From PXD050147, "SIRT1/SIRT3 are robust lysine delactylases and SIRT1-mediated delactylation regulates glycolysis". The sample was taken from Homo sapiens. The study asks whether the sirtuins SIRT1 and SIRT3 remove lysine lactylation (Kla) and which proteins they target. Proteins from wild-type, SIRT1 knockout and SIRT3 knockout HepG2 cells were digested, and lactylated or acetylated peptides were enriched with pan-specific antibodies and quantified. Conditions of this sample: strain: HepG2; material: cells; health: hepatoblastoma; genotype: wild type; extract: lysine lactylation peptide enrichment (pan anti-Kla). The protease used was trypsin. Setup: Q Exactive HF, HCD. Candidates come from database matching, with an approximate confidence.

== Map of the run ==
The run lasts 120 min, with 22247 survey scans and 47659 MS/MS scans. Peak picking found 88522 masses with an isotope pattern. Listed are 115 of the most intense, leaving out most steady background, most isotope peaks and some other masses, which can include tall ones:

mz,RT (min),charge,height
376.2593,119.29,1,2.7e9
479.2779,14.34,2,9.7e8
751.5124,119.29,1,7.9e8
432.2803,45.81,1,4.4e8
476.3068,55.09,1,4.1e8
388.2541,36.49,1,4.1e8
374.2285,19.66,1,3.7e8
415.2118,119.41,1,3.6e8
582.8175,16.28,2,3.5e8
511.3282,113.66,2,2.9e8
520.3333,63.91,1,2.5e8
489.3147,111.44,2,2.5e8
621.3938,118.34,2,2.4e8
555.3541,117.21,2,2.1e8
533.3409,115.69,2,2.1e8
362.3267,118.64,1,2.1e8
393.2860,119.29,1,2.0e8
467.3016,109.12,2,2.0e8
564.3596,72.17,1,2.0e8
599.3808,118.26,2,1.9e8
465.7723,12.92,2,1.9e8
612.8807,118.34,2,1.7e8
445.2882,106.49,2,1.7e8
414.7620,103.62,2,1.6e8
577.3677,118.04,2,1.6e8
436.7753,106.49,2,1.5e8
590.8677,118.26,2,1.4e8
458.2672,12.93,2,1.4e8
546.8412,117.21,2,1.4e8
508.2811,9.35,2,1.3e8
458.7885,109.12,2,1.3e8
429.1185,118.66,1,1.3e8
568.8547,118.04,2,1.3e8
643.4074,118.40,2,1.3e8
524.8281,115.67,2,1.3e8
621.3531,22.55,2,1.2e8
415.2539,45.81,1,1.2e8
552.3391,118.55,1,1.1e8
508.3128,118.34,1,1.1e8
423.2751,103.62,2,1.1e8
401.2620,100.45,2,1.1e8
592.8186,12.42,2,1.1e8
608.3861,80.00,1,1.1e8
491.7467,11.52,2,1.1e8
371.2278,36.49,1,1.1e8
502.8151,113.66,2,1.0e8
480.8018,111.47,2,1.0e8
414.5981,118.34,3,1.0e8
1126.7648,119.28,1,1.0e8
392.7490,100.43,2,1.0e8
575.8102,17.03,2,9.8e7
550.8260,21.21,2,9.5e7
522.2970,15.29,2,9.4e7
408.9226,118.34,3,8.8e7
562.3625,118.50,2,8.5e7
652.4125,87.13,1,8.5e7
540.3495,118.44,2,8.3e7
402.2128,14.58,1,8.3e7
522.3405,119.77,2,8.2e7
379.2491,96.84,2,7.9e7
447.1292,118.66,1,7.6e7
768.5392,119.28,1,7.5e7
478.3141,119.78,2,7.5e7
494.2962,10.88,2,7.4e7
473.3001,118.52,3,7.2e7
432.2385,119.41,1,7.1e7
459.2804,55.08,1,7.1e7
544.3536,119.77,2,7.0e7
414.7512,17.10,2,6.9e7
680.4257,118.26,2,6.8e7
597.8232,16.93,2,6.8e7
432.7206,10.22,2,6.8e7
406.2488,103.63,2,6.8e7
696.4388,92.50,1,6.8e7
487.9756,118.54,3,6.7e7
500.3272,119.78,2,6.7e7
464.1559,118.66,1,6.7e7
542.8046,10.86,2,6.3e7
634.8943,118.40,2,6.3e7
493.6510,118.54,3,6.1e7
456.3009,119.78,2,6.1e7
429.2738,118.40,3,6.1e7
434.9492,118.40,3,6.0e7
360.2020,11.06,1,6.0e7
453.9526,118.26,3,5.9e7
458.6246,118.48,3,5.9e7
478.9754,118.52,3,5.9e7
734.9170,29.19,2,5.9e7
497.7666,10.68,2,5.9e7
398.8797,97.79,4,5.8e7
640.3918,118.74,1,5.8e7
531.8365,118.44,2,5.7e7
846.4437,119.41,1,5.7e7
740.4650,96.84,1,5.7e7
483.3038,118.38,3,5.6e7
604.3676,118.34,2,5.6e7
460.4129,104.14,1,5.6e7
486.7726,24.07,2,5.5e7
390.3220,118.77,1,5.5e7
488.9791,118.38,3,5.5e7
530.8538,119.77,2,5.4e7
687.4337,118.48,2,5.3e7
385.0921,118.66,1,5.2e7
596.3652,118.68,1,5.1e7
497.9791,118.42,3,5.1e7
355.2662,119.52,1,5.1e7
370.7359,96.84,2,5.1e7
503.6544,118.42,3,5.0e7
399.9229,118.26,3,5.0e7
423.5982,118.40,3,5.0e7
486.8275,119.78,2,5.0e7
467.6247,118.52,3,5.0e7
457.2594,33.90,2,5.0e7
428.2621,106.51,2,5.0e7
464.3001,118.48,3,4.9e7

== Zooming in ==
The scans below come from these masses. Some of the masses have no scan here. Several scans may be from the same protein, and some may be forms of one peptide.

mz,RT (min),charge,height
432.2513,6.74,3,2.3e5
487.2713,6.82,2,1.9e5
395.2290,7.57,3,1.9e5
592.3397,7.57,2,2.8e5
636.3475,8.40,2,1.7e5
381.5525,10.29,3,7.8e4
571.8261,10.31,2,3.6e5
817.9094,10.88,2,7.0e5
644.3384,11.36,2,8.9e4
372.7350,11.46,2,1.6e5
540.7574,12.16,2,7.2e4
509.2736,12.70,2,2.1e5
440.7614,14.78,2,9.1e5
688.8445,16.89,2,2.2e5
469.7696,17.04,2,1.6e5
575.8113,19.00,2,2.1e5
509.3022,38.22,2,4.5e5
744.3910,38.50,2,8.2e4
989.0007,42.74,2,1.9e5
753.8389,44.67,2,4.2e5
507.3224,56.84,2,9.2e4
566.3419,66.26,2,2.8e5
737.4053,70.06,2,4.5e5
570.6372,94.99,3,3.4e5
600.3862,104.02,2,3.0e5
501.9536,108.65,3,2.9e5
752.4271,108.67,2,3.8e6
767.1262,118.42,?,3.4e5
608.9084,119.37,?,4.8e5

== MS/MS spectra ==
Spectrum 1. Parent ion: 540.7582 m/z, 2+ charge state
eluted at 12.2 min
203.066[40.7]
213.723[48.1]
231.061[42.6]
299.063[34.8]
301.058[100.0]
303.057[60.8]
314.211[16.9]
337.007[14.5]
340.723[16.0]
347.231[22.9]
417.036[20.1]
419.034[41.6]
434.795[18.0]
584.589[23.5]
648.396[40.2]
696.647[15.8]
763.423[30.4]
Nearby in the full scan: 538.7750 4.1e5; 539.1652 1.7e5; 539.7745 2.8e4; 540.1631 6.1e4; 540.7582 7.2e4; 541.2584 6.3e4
Peak identities:
m/z 347.231: y2 +K[Lactyl]K
m/z 648.396: y5 +STL
m/z 763.423: y6 +D
m/z 231.061: b2 +DD
m/z 203.066: a2
Sequences that fit:
1. DDSDSTLK[Lactyl]K (90%)
Protein: Symplekin (SYMPK, Q92797)

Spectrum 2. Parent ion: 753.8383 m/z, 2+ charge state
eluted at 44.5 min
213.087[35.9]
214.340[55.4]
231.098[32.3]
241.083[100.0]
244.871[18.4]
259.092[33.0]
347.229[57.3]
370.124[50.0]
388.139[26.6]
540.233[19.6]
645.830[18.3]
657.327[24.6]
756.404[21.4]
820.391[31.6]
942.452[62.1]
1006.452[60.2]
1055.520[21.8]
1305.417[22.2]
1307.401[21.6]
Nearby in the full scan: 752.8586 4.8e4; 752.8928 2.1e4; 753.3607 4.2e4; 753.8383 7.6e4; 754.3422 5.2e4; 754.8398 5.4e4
Peak identities:
m/z 347.229: y2 +K[Lactyl]K
m/z 657.327: y4 +YM[Oxidation]
m/z 820.391: y5 +Y
m/z 1006.452: y7 +GE
m/z 259.092: b2 +EE
m/z 388.139: b3 +E
m/z 942.452: y7-CH4SO
m/z 241.083: b2-H2O
m/z 370.124: b3-H2O
m/z 540.233: b5-H2O
m/z 231.098: a2
Sequences that fit:
1. EEELGEYYM[Oxidation]K[Lactyl]K (85%)
Protein: Transcription elongation factor SPT5 (SUPT5H, O00267)

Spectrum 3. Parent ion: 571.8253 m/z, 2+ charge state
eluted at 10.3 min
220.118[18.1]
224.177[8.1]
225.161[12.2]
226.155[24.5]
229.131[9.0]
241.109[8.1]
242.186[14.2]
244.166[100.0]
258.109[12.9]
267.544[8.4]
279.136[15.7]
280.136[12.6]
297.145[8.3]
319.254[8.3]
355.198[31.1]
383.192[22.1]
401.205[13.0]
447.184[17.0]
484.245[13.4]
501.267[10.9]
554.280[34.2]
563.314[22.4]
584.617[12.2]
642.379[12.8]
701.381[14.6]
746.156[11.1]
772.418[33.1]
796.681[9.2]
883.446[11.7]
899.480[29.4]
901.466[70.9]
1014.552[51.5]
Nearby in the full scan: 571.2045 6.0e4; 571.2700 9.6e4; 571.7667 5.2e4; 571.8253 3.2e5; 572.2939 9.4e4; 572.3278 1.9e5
Peak identities:
m/z 244.166: y2 +PK
m/z 501.267: y4 +QE
m/z 701.381: y5 +K[Lactyl]
m/z 772.418: y6 +A
m/z 901.466: y7 +E
m/z 1014.552: y8 +L
m/z 242.186: b2 +KL
m/z 642.379: b5 +EAK[Lactyl]
m/z 899.480: b7 +QE
m/z 226.155: y2-H2O
m/z 355.198: y3-H2O
m/z 484.245: y4-NH3
m/z 883.446: y7-H2O
m/z 224.177: b2-H2O
m/z 225.161: b2-NH3
m/z 563.314: precursor-NH3 2+
m/z 258.109: internal QE
m/z 383.192: internal EAK[Lactyl]-H2O
m/z 401.205: internal EAK[Lactyl]
Sequences that fit:
1. KLEAK[Lactyl]QEPK (90%)
Protein: RNA cytidine acetyltransferase (NAT10, Q9H0A0)

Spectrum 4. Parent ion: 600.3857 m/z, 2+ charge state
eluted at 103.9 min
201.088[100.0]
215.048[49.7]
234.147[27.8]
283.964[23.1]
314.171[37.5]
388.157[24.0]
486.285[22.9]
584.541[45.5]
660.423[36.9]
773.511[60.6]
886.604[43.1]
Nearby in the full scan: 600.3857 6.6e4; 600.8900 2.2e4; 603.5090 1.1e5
Peak identities:
m/z 234.147: y2 +SK
m/z 660.423: y5 +LK[Lactyl]L
m/z 773.511: y6 +L
m/z 886.604: y7 +L
m/z 201.088: b2 +AE
m/z 314.171: b3 +L
Sequences that fit:
1. AELLLLK[Lactyl]LSK (85%)
Protein: General transcription factor 3C polypeptide 2 (GTF3C2, Q8WUA4)

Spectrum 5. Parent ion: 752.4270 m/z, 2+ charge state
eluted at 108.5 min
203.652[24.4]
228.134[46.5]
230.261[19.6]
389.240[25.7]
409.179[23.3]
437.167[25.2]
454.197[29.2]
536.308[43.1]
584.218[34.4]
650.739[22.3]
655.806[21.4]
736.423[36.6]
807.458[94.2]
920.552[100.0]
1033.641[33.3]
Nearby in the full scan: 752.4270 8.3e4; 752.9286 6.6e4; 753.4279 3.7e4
Peak identities:
m/z 389.240: y3 +LEK
m/z 536.308: y4 +F
m/z 736.423: y5 +K[Lactyl]
m/z 807.458: y6 +A
m/z 920.552: y7 +L
m/z 1033.641: y8 +L
m/z 228.134: b2 +LN
m/z 454.197: b4-NH3
Sequences that fit:
1. LNNELLAK[Lactyl]FLEK (90%)
Protein: Alpha-1-antiproteinase (SERPINA1, P34955, Bos taurus), a common contaminant

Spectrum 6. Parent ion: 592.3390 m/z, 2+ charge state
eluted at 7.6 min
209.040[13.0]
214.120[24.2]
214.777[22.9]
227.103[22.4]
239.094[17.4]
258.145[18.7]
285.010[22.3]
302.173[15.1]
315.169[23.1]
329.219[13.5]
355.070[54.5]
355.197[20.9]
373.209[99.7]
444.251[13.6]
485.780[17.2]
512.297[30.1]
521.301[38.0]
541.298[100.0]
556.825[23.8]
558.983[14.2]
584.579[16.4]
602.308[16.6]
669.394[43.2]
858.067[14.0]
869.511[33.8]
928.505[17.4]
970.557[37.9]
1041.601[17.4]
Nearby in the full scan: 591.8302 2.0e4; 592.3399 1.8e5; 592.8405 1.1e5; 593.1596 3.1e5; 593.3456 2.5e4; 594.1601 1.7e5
Peak identities:
m/z 373.209: y3 +PEK
m/z 444.251: y4 +A
m/z 541.298: y5 +P
m/z 669.394: y6 +K
m/z 869.511: y7 +K[Lactyl]
m/z 970.557: y8 +T
m/z 485.780: y8 2+
m/z 1041.601: y9 +A
m/z 521.301: y9 2+
m/z 556.825: y10 2+ +A
m/z 214.120: b3 +AAA
m/z 315.169: b4 +T
m/z 258.145: b5 2+ +K[Lactyl]
m/z 355.197: y3-H2O
m/z 512.297: y9-H2O 2+
m/z 227.103: internal PE
m/z 302.173: internal TK[Lactyl]
m/z 329.219: internal K[Lactyl]K
Sequences that fit:
1. AAATK[Lactyl]KPAPEK (90%)
Protein: Large ribosomal subunit protein uL4 (RPL4, P36578)

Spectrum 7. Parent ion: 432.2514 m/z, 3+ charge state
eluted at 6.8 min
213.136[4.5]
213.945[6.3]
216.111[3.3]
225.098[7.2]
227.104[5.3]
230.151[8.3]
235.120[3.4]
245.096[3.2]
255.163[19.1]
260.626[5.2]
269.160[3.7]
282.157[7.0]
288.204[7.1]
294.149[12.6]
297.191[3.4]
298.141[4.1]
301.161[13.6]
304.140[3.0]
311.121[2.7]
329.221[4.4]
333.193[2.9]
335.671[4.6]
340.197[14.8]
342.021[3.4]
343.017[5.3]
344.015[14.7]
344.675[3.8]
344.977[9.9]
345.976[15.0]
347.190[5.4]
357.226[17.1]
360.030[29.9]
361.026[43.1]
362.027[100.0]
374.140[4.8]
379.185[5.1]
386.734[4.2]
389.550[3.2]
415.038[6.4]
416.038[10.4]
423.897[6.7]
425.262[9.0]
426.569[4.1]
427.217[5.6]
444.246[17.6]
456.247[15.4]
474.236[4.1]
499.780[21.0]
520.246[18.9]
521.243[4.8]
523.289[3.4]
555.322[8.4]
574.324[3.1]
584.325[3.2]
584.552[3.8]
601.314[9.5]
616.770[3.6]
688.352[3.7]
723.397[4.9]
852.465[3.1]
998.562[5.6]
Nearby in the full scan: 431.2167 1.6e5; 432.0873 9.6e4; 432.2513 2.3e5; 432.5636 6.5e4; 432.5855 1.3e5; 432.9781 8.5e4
Peak identities:
m/z 347.190: y3 +AEK
m/z 444.246: y4 +P
m/z 386.734: y6 2+ +K[Lactyl]K
m/z 998.562: y8 +PE
m/z 499.780: y8 2+
m/z 389.550: y10 3+ +PA
m/z 297.191: b3 +KPA
m/z 523.289: b5 +PE
m/z 723.397: b6 +K[Lactyl]
m/z 427.217: y4-NH3
m/z 555.322: y5-NH3
m/z 426.569: precursor-NH3 3+
Sequences that fit:
1. KPAPEK[Lactyl]KPAEK (35%)
2. KPAPEKK[Lactyl]PAEK (5%)
These differ only in where the modification sits.
Protein: Large ribosomal subunit protein uL4 (RPL4, P36578), if the peptide is right

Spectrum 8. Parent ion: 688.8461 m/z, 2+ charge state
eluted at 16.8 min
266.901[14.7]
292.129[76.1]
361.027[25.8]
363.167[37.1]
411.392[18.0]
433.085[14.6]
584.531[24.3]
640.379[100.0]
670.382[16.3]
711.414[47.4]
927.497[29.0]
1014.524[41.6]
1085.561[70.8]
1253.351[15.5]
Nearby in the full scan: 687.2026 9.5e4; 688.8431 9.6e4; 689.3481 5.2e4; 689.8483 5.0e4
Peak identities:
m/z 640.379: y5
m/z 711.414: y6 +A
m/z 927.497: y8 +SE
m/z 1014.524: y9 +S
m/z 1085.561: y10 +A
m/z 292.129: b2 +YQ
m/z 363.167: b3 +A
Sequences that fit:
1. YQASSEAPPAK[Lactyl]R (35%)
Protein: ATP-dependent DNA helicase DDX31 (DDX31, Q9H8H2), if the peptide is right

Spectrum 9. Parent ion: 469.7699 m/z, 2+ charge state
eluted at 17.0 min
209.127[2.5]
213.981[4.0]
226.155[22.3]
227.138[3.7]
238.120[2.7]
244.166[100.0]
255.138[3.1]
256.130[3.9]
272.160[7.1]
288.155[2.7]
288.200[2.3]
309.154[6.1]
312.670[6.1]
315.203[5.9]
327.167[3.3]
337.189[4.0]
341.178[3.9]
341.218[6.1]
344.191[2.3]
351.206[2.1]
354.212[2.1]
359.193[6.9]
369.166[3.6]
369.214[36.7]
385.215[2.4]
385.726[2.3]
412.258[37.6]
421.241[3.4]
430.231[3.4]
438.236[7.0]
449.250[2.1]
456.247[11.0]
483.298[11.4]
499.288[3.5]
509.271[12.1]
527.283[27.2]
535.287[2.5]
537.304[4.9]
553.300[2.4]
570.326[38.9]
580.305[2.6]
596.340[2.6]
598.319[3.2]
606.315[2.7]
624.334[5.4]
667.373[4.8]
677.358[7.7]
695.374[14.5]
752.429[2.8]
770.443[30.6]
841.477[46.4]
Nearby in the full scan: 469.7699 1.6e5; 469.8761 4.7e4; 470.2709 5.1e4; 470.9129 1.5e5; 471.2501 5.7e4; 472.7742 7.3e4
Peak identities:
m/z 244.166: y2 +PK
m/z 315.203: y3 +A
m/z 412.258: y4 +P
m/z 483.298: y5 +A
m/z 570.326: y6 +S
m/z 770.443: y7 +K[Lactyl]
m/z 385.726: y7 2+
m/z 841.477: y8 +A
m/z 421.241: y8 2+
m/z 369.214: b3 +PAK[Lactyl]
m/z 456.247: b4 +S
m/z 527.283: b5 +A
m/z 624.334: b6 +P
m/z 312.670: b6 2+
m/z 695.374: b7 +A
m/z 226.155: y2-H2O
m/z 227.138: y2-NH3
m/z 553.300: y6-NH3
m/z 752.429: y7-H2O
m/z 351.206: b3-H2O
m/z 438.236: b4-H2O
m/z 509.271: b5-H2O
m/z 255.138: b5-H2O 2+
m/z 677.358: b7-H2O
m/z 341.218: a3
m/z 499.288: a5
m/z 596.340: a6
m/z 238.120: internal SAP-H2O
m/z 256.130: internal SAP
m/z 272.160: internal AK[Lactyl]
m/z 288.155: internal K[Lactyl]S
m/z 327.167: internal SAPA
m/z 337.189: internal APAP
m/z 359.193: internal AK[Lactyl]S
m/z 430.231: internal AK[Lactyl]SA
Sequences that fit:
1. PAK[Lactyl]SAPAPK (90%)
Protein: Histone H2B type 1-H (H2BC9, Q93079) (or a close relative)

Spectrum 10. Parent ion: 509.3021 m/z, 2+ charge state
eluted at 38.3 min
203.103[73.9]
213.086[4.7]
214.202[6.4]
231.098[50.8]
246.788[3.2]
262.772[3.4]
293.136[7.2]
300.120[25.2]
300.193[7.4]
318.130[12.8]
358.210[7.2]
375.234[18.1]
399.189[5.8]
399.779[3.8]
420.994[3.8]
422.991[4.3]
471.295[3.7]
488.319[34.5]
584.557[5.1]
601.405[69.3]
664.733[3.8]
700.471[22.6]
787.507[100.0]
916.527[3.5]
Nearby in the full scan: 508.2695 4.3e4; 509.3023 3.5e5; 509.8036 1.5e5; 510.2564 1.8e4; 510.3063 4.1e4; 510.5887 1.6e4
Peak identities:
m/z 375.234: y2 +K[Lactyl]R
m/z 488.319: y3 +I
m/z 601.405: y4 +L
m/z 700.471: y5 +V
m/z 787.507: y6 +S
m/z 231.098: b2 +TE
m/z 318.130: b3 +S
m/z 358.210: y2-NH3
m/z 471.295: y3-NH3
m/z 213.086: b2-H2O
m/z 300.120: b3-H2O
m/z 399.189: b4-H2O
m/z 203.103: a2
m/z 300.193: internal SVL
Sequences that fit:
1. TESVLIK[Lactyl]R (90%)
Protein: Symplekin (SYMPK, Q92797)

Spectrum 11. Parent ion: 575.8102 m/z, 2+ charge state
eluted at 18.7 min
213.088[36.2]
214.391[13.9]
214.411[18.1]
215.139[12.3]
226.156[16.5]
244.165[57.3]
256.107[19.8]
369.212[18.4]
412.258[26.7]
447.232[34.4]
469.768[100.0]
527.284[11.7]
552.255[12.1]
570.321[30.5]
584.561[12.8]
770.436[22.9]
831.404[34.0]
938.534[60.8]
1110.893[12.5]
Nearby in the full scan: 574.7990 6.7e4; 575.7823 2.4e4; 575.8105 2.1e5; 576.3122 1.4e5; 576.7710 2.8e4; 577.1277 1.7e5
Relative to scan 9, this peptide measures about 212.08 Da heavier. Shared peaks include scan 9's y2, y4, y6 and y7. Moved by the same mass, divided by the ion's charge: scan 9's y8 2+ to 527.284 (y10 2+ here).
Peak identities:
m/z 244.165: y2 +PK
m/z 412.258: y4 +PA
m/z 570.321: y6 +SA
m/z 770.436: y7 +K[Lactyl]
m/z 938.534: y9 +PA
m/z 469.768: y9 2+
m/z 527.284: y10 2+ +D
m/z 213.088: b2 +PD
m/z 226.156: y2-H2O
m/z 369.212: internal PAK[Lactyl]
Sequences that fit:
1. PDPAK[Lactyl]SAPAPK (90%)
Protein: Histone H2B type 1-H (H2BC9, Q93079) (or a close relative)

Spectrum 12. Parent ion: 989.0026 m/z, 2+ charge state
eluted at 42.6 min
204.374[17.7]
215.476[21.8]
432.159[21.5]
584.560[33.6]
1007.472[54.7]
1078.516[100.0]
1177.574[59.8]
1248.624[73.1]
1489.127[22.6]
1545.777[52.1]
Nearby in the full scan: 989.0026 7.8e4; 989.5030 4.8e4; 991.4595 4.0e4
Peak identities:
m/z 1007.472: y8
m/z 1078.516: y9 +A
m/z 1177.574: y10 +V
m/z 1248.624: y11 +A
m/z 1545.777: y14 +PSL
Sequences that fit:
1. VSASSPSLAVASQSDSK[Lactyl]QR (40%)
Protein: Glucocorticoid receptor (NR3C1, P04150), if the peptide is right

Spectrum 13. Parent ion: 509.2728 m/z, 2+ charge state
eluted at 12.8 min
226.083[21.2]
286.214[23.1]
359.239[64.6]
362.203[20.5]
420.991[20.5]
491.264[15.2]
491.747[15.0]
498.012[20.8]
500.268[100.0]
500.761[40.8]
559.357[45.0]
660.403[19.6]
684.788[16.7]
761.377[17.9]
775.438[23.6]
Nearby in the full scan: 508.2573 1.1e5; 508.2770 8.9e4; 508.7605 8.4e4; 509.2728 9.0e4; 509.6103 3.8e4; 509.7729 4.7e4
Peak identities:
m/z 359.239: y3 +ALR
m/z 559.357: y4 +K[Lactyl]
m/z 660.403: y5 +T
m/z 775.438: y6 +D
m/z 226.083: b2-NH3
m/z 500.268: precursor-H2O 2+
m/z 500.761: precursor-NH3 2+
Sequences that fit:
1. QNDTK[Lactyl]ALR (90%)
Protein: Paired amphipathic helix protein Sin3b (SIN3B, O75182)

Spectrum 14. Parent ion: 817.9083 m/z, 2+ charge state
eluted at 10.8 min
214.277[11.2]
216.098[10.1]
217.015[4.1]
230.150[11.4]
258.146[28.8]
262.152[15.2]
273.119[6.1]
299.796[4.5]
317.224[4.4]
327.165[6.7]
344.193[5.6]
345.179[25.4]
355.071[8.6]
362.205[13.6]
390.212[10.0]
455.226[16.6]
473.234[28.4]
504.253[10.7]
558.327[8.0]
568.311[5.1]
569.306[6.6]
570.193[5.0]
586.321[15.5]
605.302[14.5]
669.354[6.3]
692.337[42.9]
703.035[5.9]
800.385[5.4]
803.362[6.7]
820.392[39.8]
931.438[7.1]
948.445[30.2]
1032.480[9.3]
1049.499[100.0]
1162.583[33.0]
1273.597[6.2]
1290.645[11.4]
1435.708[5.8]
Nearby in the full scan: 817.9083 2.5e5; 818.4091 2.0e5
Peak identities:
m/z 262.152: y2 +SR
m/z 390.212: y3 +Q
m/z 504.253: y4 +N
m/z 605.302: y5 +T
m/z 692.337: y6 +S
m/z 820.392: y7 +Q
m/z 948.445: y8 +Q
m/z 1049.499: y9 +T
m/z 1162.583: y10 +I
m/z 1290.645: y11 +Q
m/z 258.146: b2 +K[Lactyl]G
m/z 345.179: b3 +S
m/z 473.234: b4 +Q
m/z 586.321: b5 +I
m/z 803.362: y7-NH3
m/z 1032.480: y9-NH3
m/z 327.165: b3-H2O
m/z 455.226: b4-H2O
m/z 568.311: b5-H2O
m/z 669.354: b6-H2O
m/z 230.150: a2
m/z 558.327: a5
m/z 216.098: internal SQ
m/z 273.119: internal GSQ
Sequences that fit:
1. K[Lactyl]GSQITQQSTNQSR (90%)
Protein: Cyclin-dependent kinase 9 (CDK9, P50750)

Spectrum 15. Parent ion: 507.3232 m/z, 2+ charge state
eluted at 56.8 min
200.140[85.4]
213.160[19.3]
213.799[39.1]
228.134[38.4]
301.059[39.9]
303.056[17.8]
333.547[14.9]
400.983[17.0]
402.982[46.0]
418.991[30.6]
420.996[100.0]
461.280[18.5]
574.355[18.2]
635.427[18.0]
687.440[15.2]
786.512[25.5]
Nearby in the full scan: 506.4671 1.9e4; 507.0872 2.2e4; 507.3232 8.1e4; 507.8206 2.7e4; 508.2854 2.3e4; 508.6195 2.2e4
Peak identities:
m/z 461.280: y3 +K[Lactyl]NK
m/z 574.355: y4 +L
m/z 687.440: y5 +L
m/z 786.512: y6 +V
m/z 228.134: b2 +NI
m/z 200.140: a2
Sequences that fit:
1. NIVLLK[Lactyl]NK (85%)
Protein: Methylcytosine dioxygenase TET2 (TET2, Q6N021)

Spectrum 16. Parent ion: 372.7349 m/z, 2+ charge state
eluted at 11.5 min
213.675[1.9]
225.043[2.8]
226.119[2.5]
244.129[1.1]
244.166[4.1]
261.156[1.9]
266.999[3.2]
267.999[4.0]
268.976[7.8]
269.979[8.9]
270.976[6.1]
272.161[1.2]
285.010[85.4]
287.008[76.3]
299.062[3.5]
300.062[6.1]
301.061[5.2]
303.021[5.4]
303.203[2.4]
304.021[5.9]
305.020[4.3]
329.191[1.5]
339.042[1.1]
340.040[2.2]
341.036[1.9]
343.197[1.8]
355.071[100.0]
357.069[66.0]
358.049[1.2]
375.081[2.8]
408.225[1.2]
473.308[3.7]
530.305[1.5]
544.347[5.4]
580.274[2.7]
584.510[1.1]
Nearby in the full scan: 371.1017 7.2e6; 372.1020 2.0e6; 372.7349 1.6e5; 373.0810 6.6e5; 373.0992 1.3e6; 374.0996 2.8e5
Peak identities:
m/z 303.203: y3 +GVK
m/z 473.308: y5 +AV
m/z 544.347: y6 +A
m/z 272.161: b2 +K[Lactyl]A
m/z 343.197: b3 +A
m/z 244.166: a2
Sequences that fit:
1. K[Lactyl]AAVGVK (40%)
Protein: Large ribosomal subunit protein uL4 (RPL4, P36578), if the peptide is right

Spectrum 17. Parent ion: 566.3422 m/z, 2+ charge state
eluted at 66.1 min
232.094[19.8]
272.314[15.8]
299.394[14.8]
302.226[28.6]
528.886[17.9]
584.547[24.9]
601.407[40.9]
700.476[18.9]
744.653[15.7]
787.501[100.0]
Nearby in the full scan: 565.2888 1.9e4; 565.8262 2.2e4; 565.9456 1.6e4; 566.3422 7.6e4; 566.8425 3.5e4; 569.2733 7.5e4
Peak identities:
m/z 601.407: y4
m/z 700.476: y5 +V
m/z 787.501: y6 +S
m/z 232.094: b3 +SGS
Sequences that fit:
1. SGSISVK[Lactyl]IIR (40%)
Protein: Arginine/serine-rich protein PNISR (PNISR, Q8TF01), if the peptide is right

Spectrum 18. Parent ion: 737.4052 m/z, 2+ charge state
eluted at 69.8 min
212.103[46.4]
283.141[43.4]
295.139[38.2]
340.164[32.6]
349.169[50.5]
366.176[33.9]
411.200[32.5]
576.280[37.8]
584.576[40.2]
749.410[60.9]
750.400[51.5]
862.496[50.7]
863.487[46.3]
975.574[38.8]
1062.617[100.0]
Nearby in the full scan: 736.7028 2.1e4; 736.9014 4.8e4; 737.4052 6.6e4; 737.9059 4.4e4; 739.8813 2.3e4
Peak identities:
m/z 349.169: y3 +SDK
m/z 749.410: y6 +SLK[Lactyl]
m/z 862.496: y7 +I
m/z 975.574: y8 +I
m/z 1062.617: y9 +S
m/z 340.164: b4
m/z 411.200: b5 +A
m/z 212.103: internal PN
m/z 283.141: internal PNA
Sequences that fit:
1. AGPNASIISLK[Lactyl]SDK picked at isotope +1 (40%)
Protein: RNA cytidine acetyltransferase (NAT10, Q9H0A0), if the peptide is right

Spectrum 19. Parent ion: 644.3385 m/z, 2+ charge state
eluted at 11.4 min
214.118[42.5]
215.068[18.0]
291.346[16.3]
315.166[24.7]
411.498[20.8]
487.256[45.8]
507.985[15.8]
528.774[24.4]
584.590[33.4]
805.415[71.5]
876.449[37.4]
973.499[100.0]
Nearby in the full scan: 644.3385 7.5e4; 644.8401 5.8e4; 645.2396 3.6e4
Peak identities:
m/z 805.415: y7
m/z 876.449: y8 +A
m/z 973.499: y9 +P
m/z 487.256: y9 2+
m/z 214.118: b2 +VN
m/z 315.166: b3 +T
m/z 528.774: y10-H2O 2+
Sequences that fit:
1. VNTPAGSSQK[Lactyl]AR (35%)
Protein: Vacuolar protein sorting-associated protein 72 homolog (VPS72, Q15906), if the peptide is right

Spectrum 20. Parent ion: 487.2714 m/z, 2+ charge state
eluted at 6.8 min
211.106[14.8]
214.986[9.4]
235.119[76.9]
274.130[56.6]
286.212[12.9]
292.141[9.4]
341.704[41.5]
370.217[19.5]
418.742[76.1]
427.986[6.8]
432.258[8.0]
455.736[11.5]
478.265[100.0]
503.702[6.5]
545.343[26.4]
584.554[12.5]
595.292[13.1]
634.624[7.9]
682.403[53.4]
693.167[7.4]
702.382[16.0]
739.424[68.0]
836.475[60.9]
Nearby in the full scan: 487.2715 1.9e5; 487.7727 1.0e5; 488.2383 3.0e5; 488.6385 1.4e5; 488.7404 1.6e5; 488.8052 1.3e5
Peak identities:
m/z 432.258: y3 +K[Lactyl]GR
m/z 545.343: y4 +L
m/z 682.403: y5 +H
m/z 341.704: y5 2+
m/z 739.424: y6 +G
m/z 370.217: y6 2+
m/z 836.475: y7 +P
m/z 418.742: y7 2+
m/z 235.119: b2 +HP
m/z 292.141: b3 +G
m/z 274.130: b3-H2O
m/z 478.265: precursor-H2O 2+
Sequences that fit:
1. HPGHLK[Lactyl]GR (90%)
Protein: ATP-dependent DNA/RNA helicase DHX36 (DHX36, Q9H2U1)

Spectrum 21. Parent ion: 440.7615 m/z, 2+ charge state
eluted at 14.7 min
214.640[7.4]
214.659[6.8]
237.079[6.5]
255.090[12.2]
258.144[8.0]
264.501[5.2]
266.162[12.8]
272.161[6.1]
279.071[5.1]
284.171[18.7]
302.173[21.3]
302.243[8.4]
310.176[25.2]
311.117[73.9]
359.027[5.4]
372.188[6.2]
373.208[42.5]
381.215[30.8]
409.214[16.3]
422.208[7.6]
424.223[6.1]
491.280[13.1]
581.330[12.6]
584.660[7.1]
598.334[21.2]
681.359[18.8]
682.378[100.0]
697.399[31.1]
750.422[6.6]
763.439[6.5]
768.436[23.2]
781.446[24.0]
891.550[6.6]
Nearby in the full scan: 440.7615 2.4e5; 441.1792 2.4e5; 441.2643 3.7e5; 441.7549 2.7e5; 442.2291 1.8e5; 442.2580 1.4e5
Peak identities:
m/z 310.176: y2 +YK
m/z 381.215: y3 +A
m/z 581.330: y4 +K[Lactyl]
m/z 682.378: y5 +T
m/z 781.446: y6 +V
m/z 763.439: y6-H2O
m/z 373.208: internal TK[Lactyl]A
Sequences that fit:
1. VVTK[Lactyl]AYK (90%)
Protein: Vacuolar protein sorting-associated protein 72 homolog (VPS72, Q15906)

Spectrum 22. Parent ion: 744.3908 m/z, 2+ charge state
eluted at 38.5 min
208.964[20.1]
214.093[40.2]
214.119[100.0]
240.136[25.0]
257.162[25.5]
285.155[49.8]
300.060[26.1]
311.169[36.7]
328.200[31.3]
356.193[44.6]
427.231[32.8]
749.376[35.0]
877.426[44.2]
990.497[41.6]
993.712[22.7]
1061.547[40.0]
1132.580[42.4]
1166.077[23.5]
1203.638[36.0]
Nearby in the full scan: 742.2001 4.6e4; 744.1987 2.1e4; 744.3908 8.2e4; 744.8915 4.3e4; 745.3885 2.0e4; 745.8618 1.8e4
Peak identities:
m/z 749.376: y6
m/z 877.426: y7 +Q
m/z 1061.547: y9 +AL
m/z 1132.580: y10 +A
m/z 214.119: b3 +AAA
m/z 285.155: b4 +A
m/z 356.193: b5 +A
m/z 427.231: b6 +A
m/z 257.162: a4
m/z 328.200: a5
Sequences that fit:
1. AAAAAAALQAK[Lactyl]SDEK (80%)
2. AAAAAAALQAKSDEK[Lactyl] (10%)
These differ only in where the modification sits.
Protein: Large ribosomal subunit protein uL4 (RPL4, P36578)

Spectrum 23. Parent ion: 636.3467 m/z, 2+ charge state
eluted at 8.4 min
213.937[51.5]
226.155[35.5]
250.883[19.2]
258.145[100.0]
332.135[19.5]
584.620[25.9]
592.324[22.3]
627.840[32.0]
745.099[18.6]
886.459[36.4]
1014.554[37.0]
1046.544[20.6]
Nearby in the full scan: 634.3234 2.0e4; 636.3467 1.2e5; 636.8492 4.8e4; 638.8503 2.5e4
Peak identities:
m/z 258.145: y3 +PAA
m/z 1046.544: y9
m/z 226.155: b2 +KP
m/z 886.459: b7
m/z 1014.554: b8 +K
m/z 627.840: precursor-NH3 2+
Sequences that fit:
1. KPTTEEK[Lactyl]KPAA (35%)
Protein: Large ribosomal subunit protein uL4 (RPL4, P36578), if the peptide is right

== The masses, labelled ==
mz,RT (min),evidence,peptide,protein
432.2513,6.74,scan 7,KPAPEK[Lactyl]KPAEK (only a guess),"RPL4, if the peptide is right"
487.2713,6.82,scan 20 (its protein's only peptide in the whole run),HPGHLK[Lactyl]GR,DHX36 (rests on one peptide)
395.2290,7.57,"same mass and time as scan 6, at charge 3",AAATK[Lactyl]KPAPEK,RPL4
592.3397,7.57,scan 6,AAATK[Lactyl]KPAPEK,RPL4
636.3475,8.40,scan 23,KPTTEEK[Lactyl]KPAA (only a guess),"RPL4, if the peptide is right"
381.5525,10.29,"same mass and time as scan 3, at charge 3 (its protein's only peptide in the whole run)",KLEAK[Lactyl]QEPK,NAT10 (rests on one peptide)
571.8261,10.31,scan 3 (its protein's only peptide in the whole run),KLEAK[Lactyl]QEPK,NAT10 (rests on one peptide)
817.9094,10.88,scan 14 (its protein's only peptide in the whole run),K[Lactyl]GSQITQQSTNQSR,CDK9 (rests on one peptide)
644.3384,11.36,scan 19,VNTPAGSSQK[Lactyl]AR (only a guess),"VPS72, if the peptide is right"
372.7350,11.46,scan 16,K[Lactyl]AAVGVK (only a guess),"RPL4, if the peptide is right"
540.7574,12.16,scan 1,DDSDSTLK[Lactyl]K,SYMPK
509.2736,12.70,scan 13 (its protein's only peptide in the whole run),QNDTK[Lactyl]ALR,SIN3B (rests on one peptide)
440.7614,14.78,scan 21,VVTK[Lactyl]AYK,VPS72
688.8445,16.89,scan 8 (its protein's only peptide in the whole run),YQASSEAPPAK[Lactyl]R (only a guess),"DDX31, if the peptide is right (rests on one peptide)"
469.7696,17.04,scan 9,PAK[Lactyl]SAPAPK,H2BC9 (or a close relative)
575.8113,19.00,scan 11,PDPAK[Lactyl]SAPAPK,H2BC9 (or a close relative)
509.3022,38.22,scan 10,TESVLIK[Lactyl]R,SYMPK
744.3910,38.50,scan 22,AAAAAAALQAK[Lactyl]SDEK (site uncertain),RPL4
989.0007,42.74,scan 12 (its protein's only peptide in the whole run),VSASSPSLAVASQSDSK[Lactyl]QR (only a guess),"NR3C1, if the peptide is right (rests on one peptide)"
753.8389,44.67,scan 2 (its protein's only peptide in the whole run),EEELGEYYM[Oxidation]K[Lactyl]K,SUPT5H (rests on one peptide)
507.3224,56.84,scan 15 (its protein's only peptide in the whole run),NIVLLK[Lactyl]NK,TET2 (rests on one peptide)
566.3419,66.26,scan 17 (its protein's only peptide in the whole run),SGSISVK[Lactyl]IIR (only a guess),"PNISR, if the peptide is right (rests on one peptide)"
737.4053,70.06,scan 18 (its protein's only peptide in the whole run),AGPNASIISLK[Lactyl]SDK picked at isotope +1 (only a guess),"NAT10, if the peptide is right (rests on one peptide)"
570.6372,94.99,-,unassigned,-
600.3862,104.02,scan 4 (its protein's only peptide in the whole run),AELLLLK[Lactyl]LSK,GTF3C2 (rests on one peptide)
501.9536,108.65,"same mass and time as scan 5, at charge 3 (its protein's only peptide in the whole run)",LNNELLAK[Lactyl]FLEK,"SERPINA1 of Bos taurus, a contaminant (rests on one peptide)"
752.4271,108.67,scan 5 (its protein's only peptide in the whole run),LNNELLAK[Lactyl]FLEK,"SERPINA1 of Bos taurus, a contaminant (rests on one peptide)"
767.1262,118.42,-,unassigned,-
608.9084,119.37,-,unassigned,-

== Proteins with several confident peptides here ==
- Scans 1 and 10: 2 peptides of Symplekin (SYMPK, Q92797). These scans cover residues 351-359 and 484-491 of its 1274 residues.
- Scans 6 and 22: 2 peptides of Large ribosomal subunit protein uL4 (RPL4, P36578). These scans cover residues 354-368 and 401-411 of its 427 residues. Scans 7, 16 and 23 may belong here too.
- Scans 9 and 11: 2 peptides of Histone H2B type 1-H (H2BC9, Q93079). These scans cover residues 2-12 of its 126 residues. Each could also come from a close relative.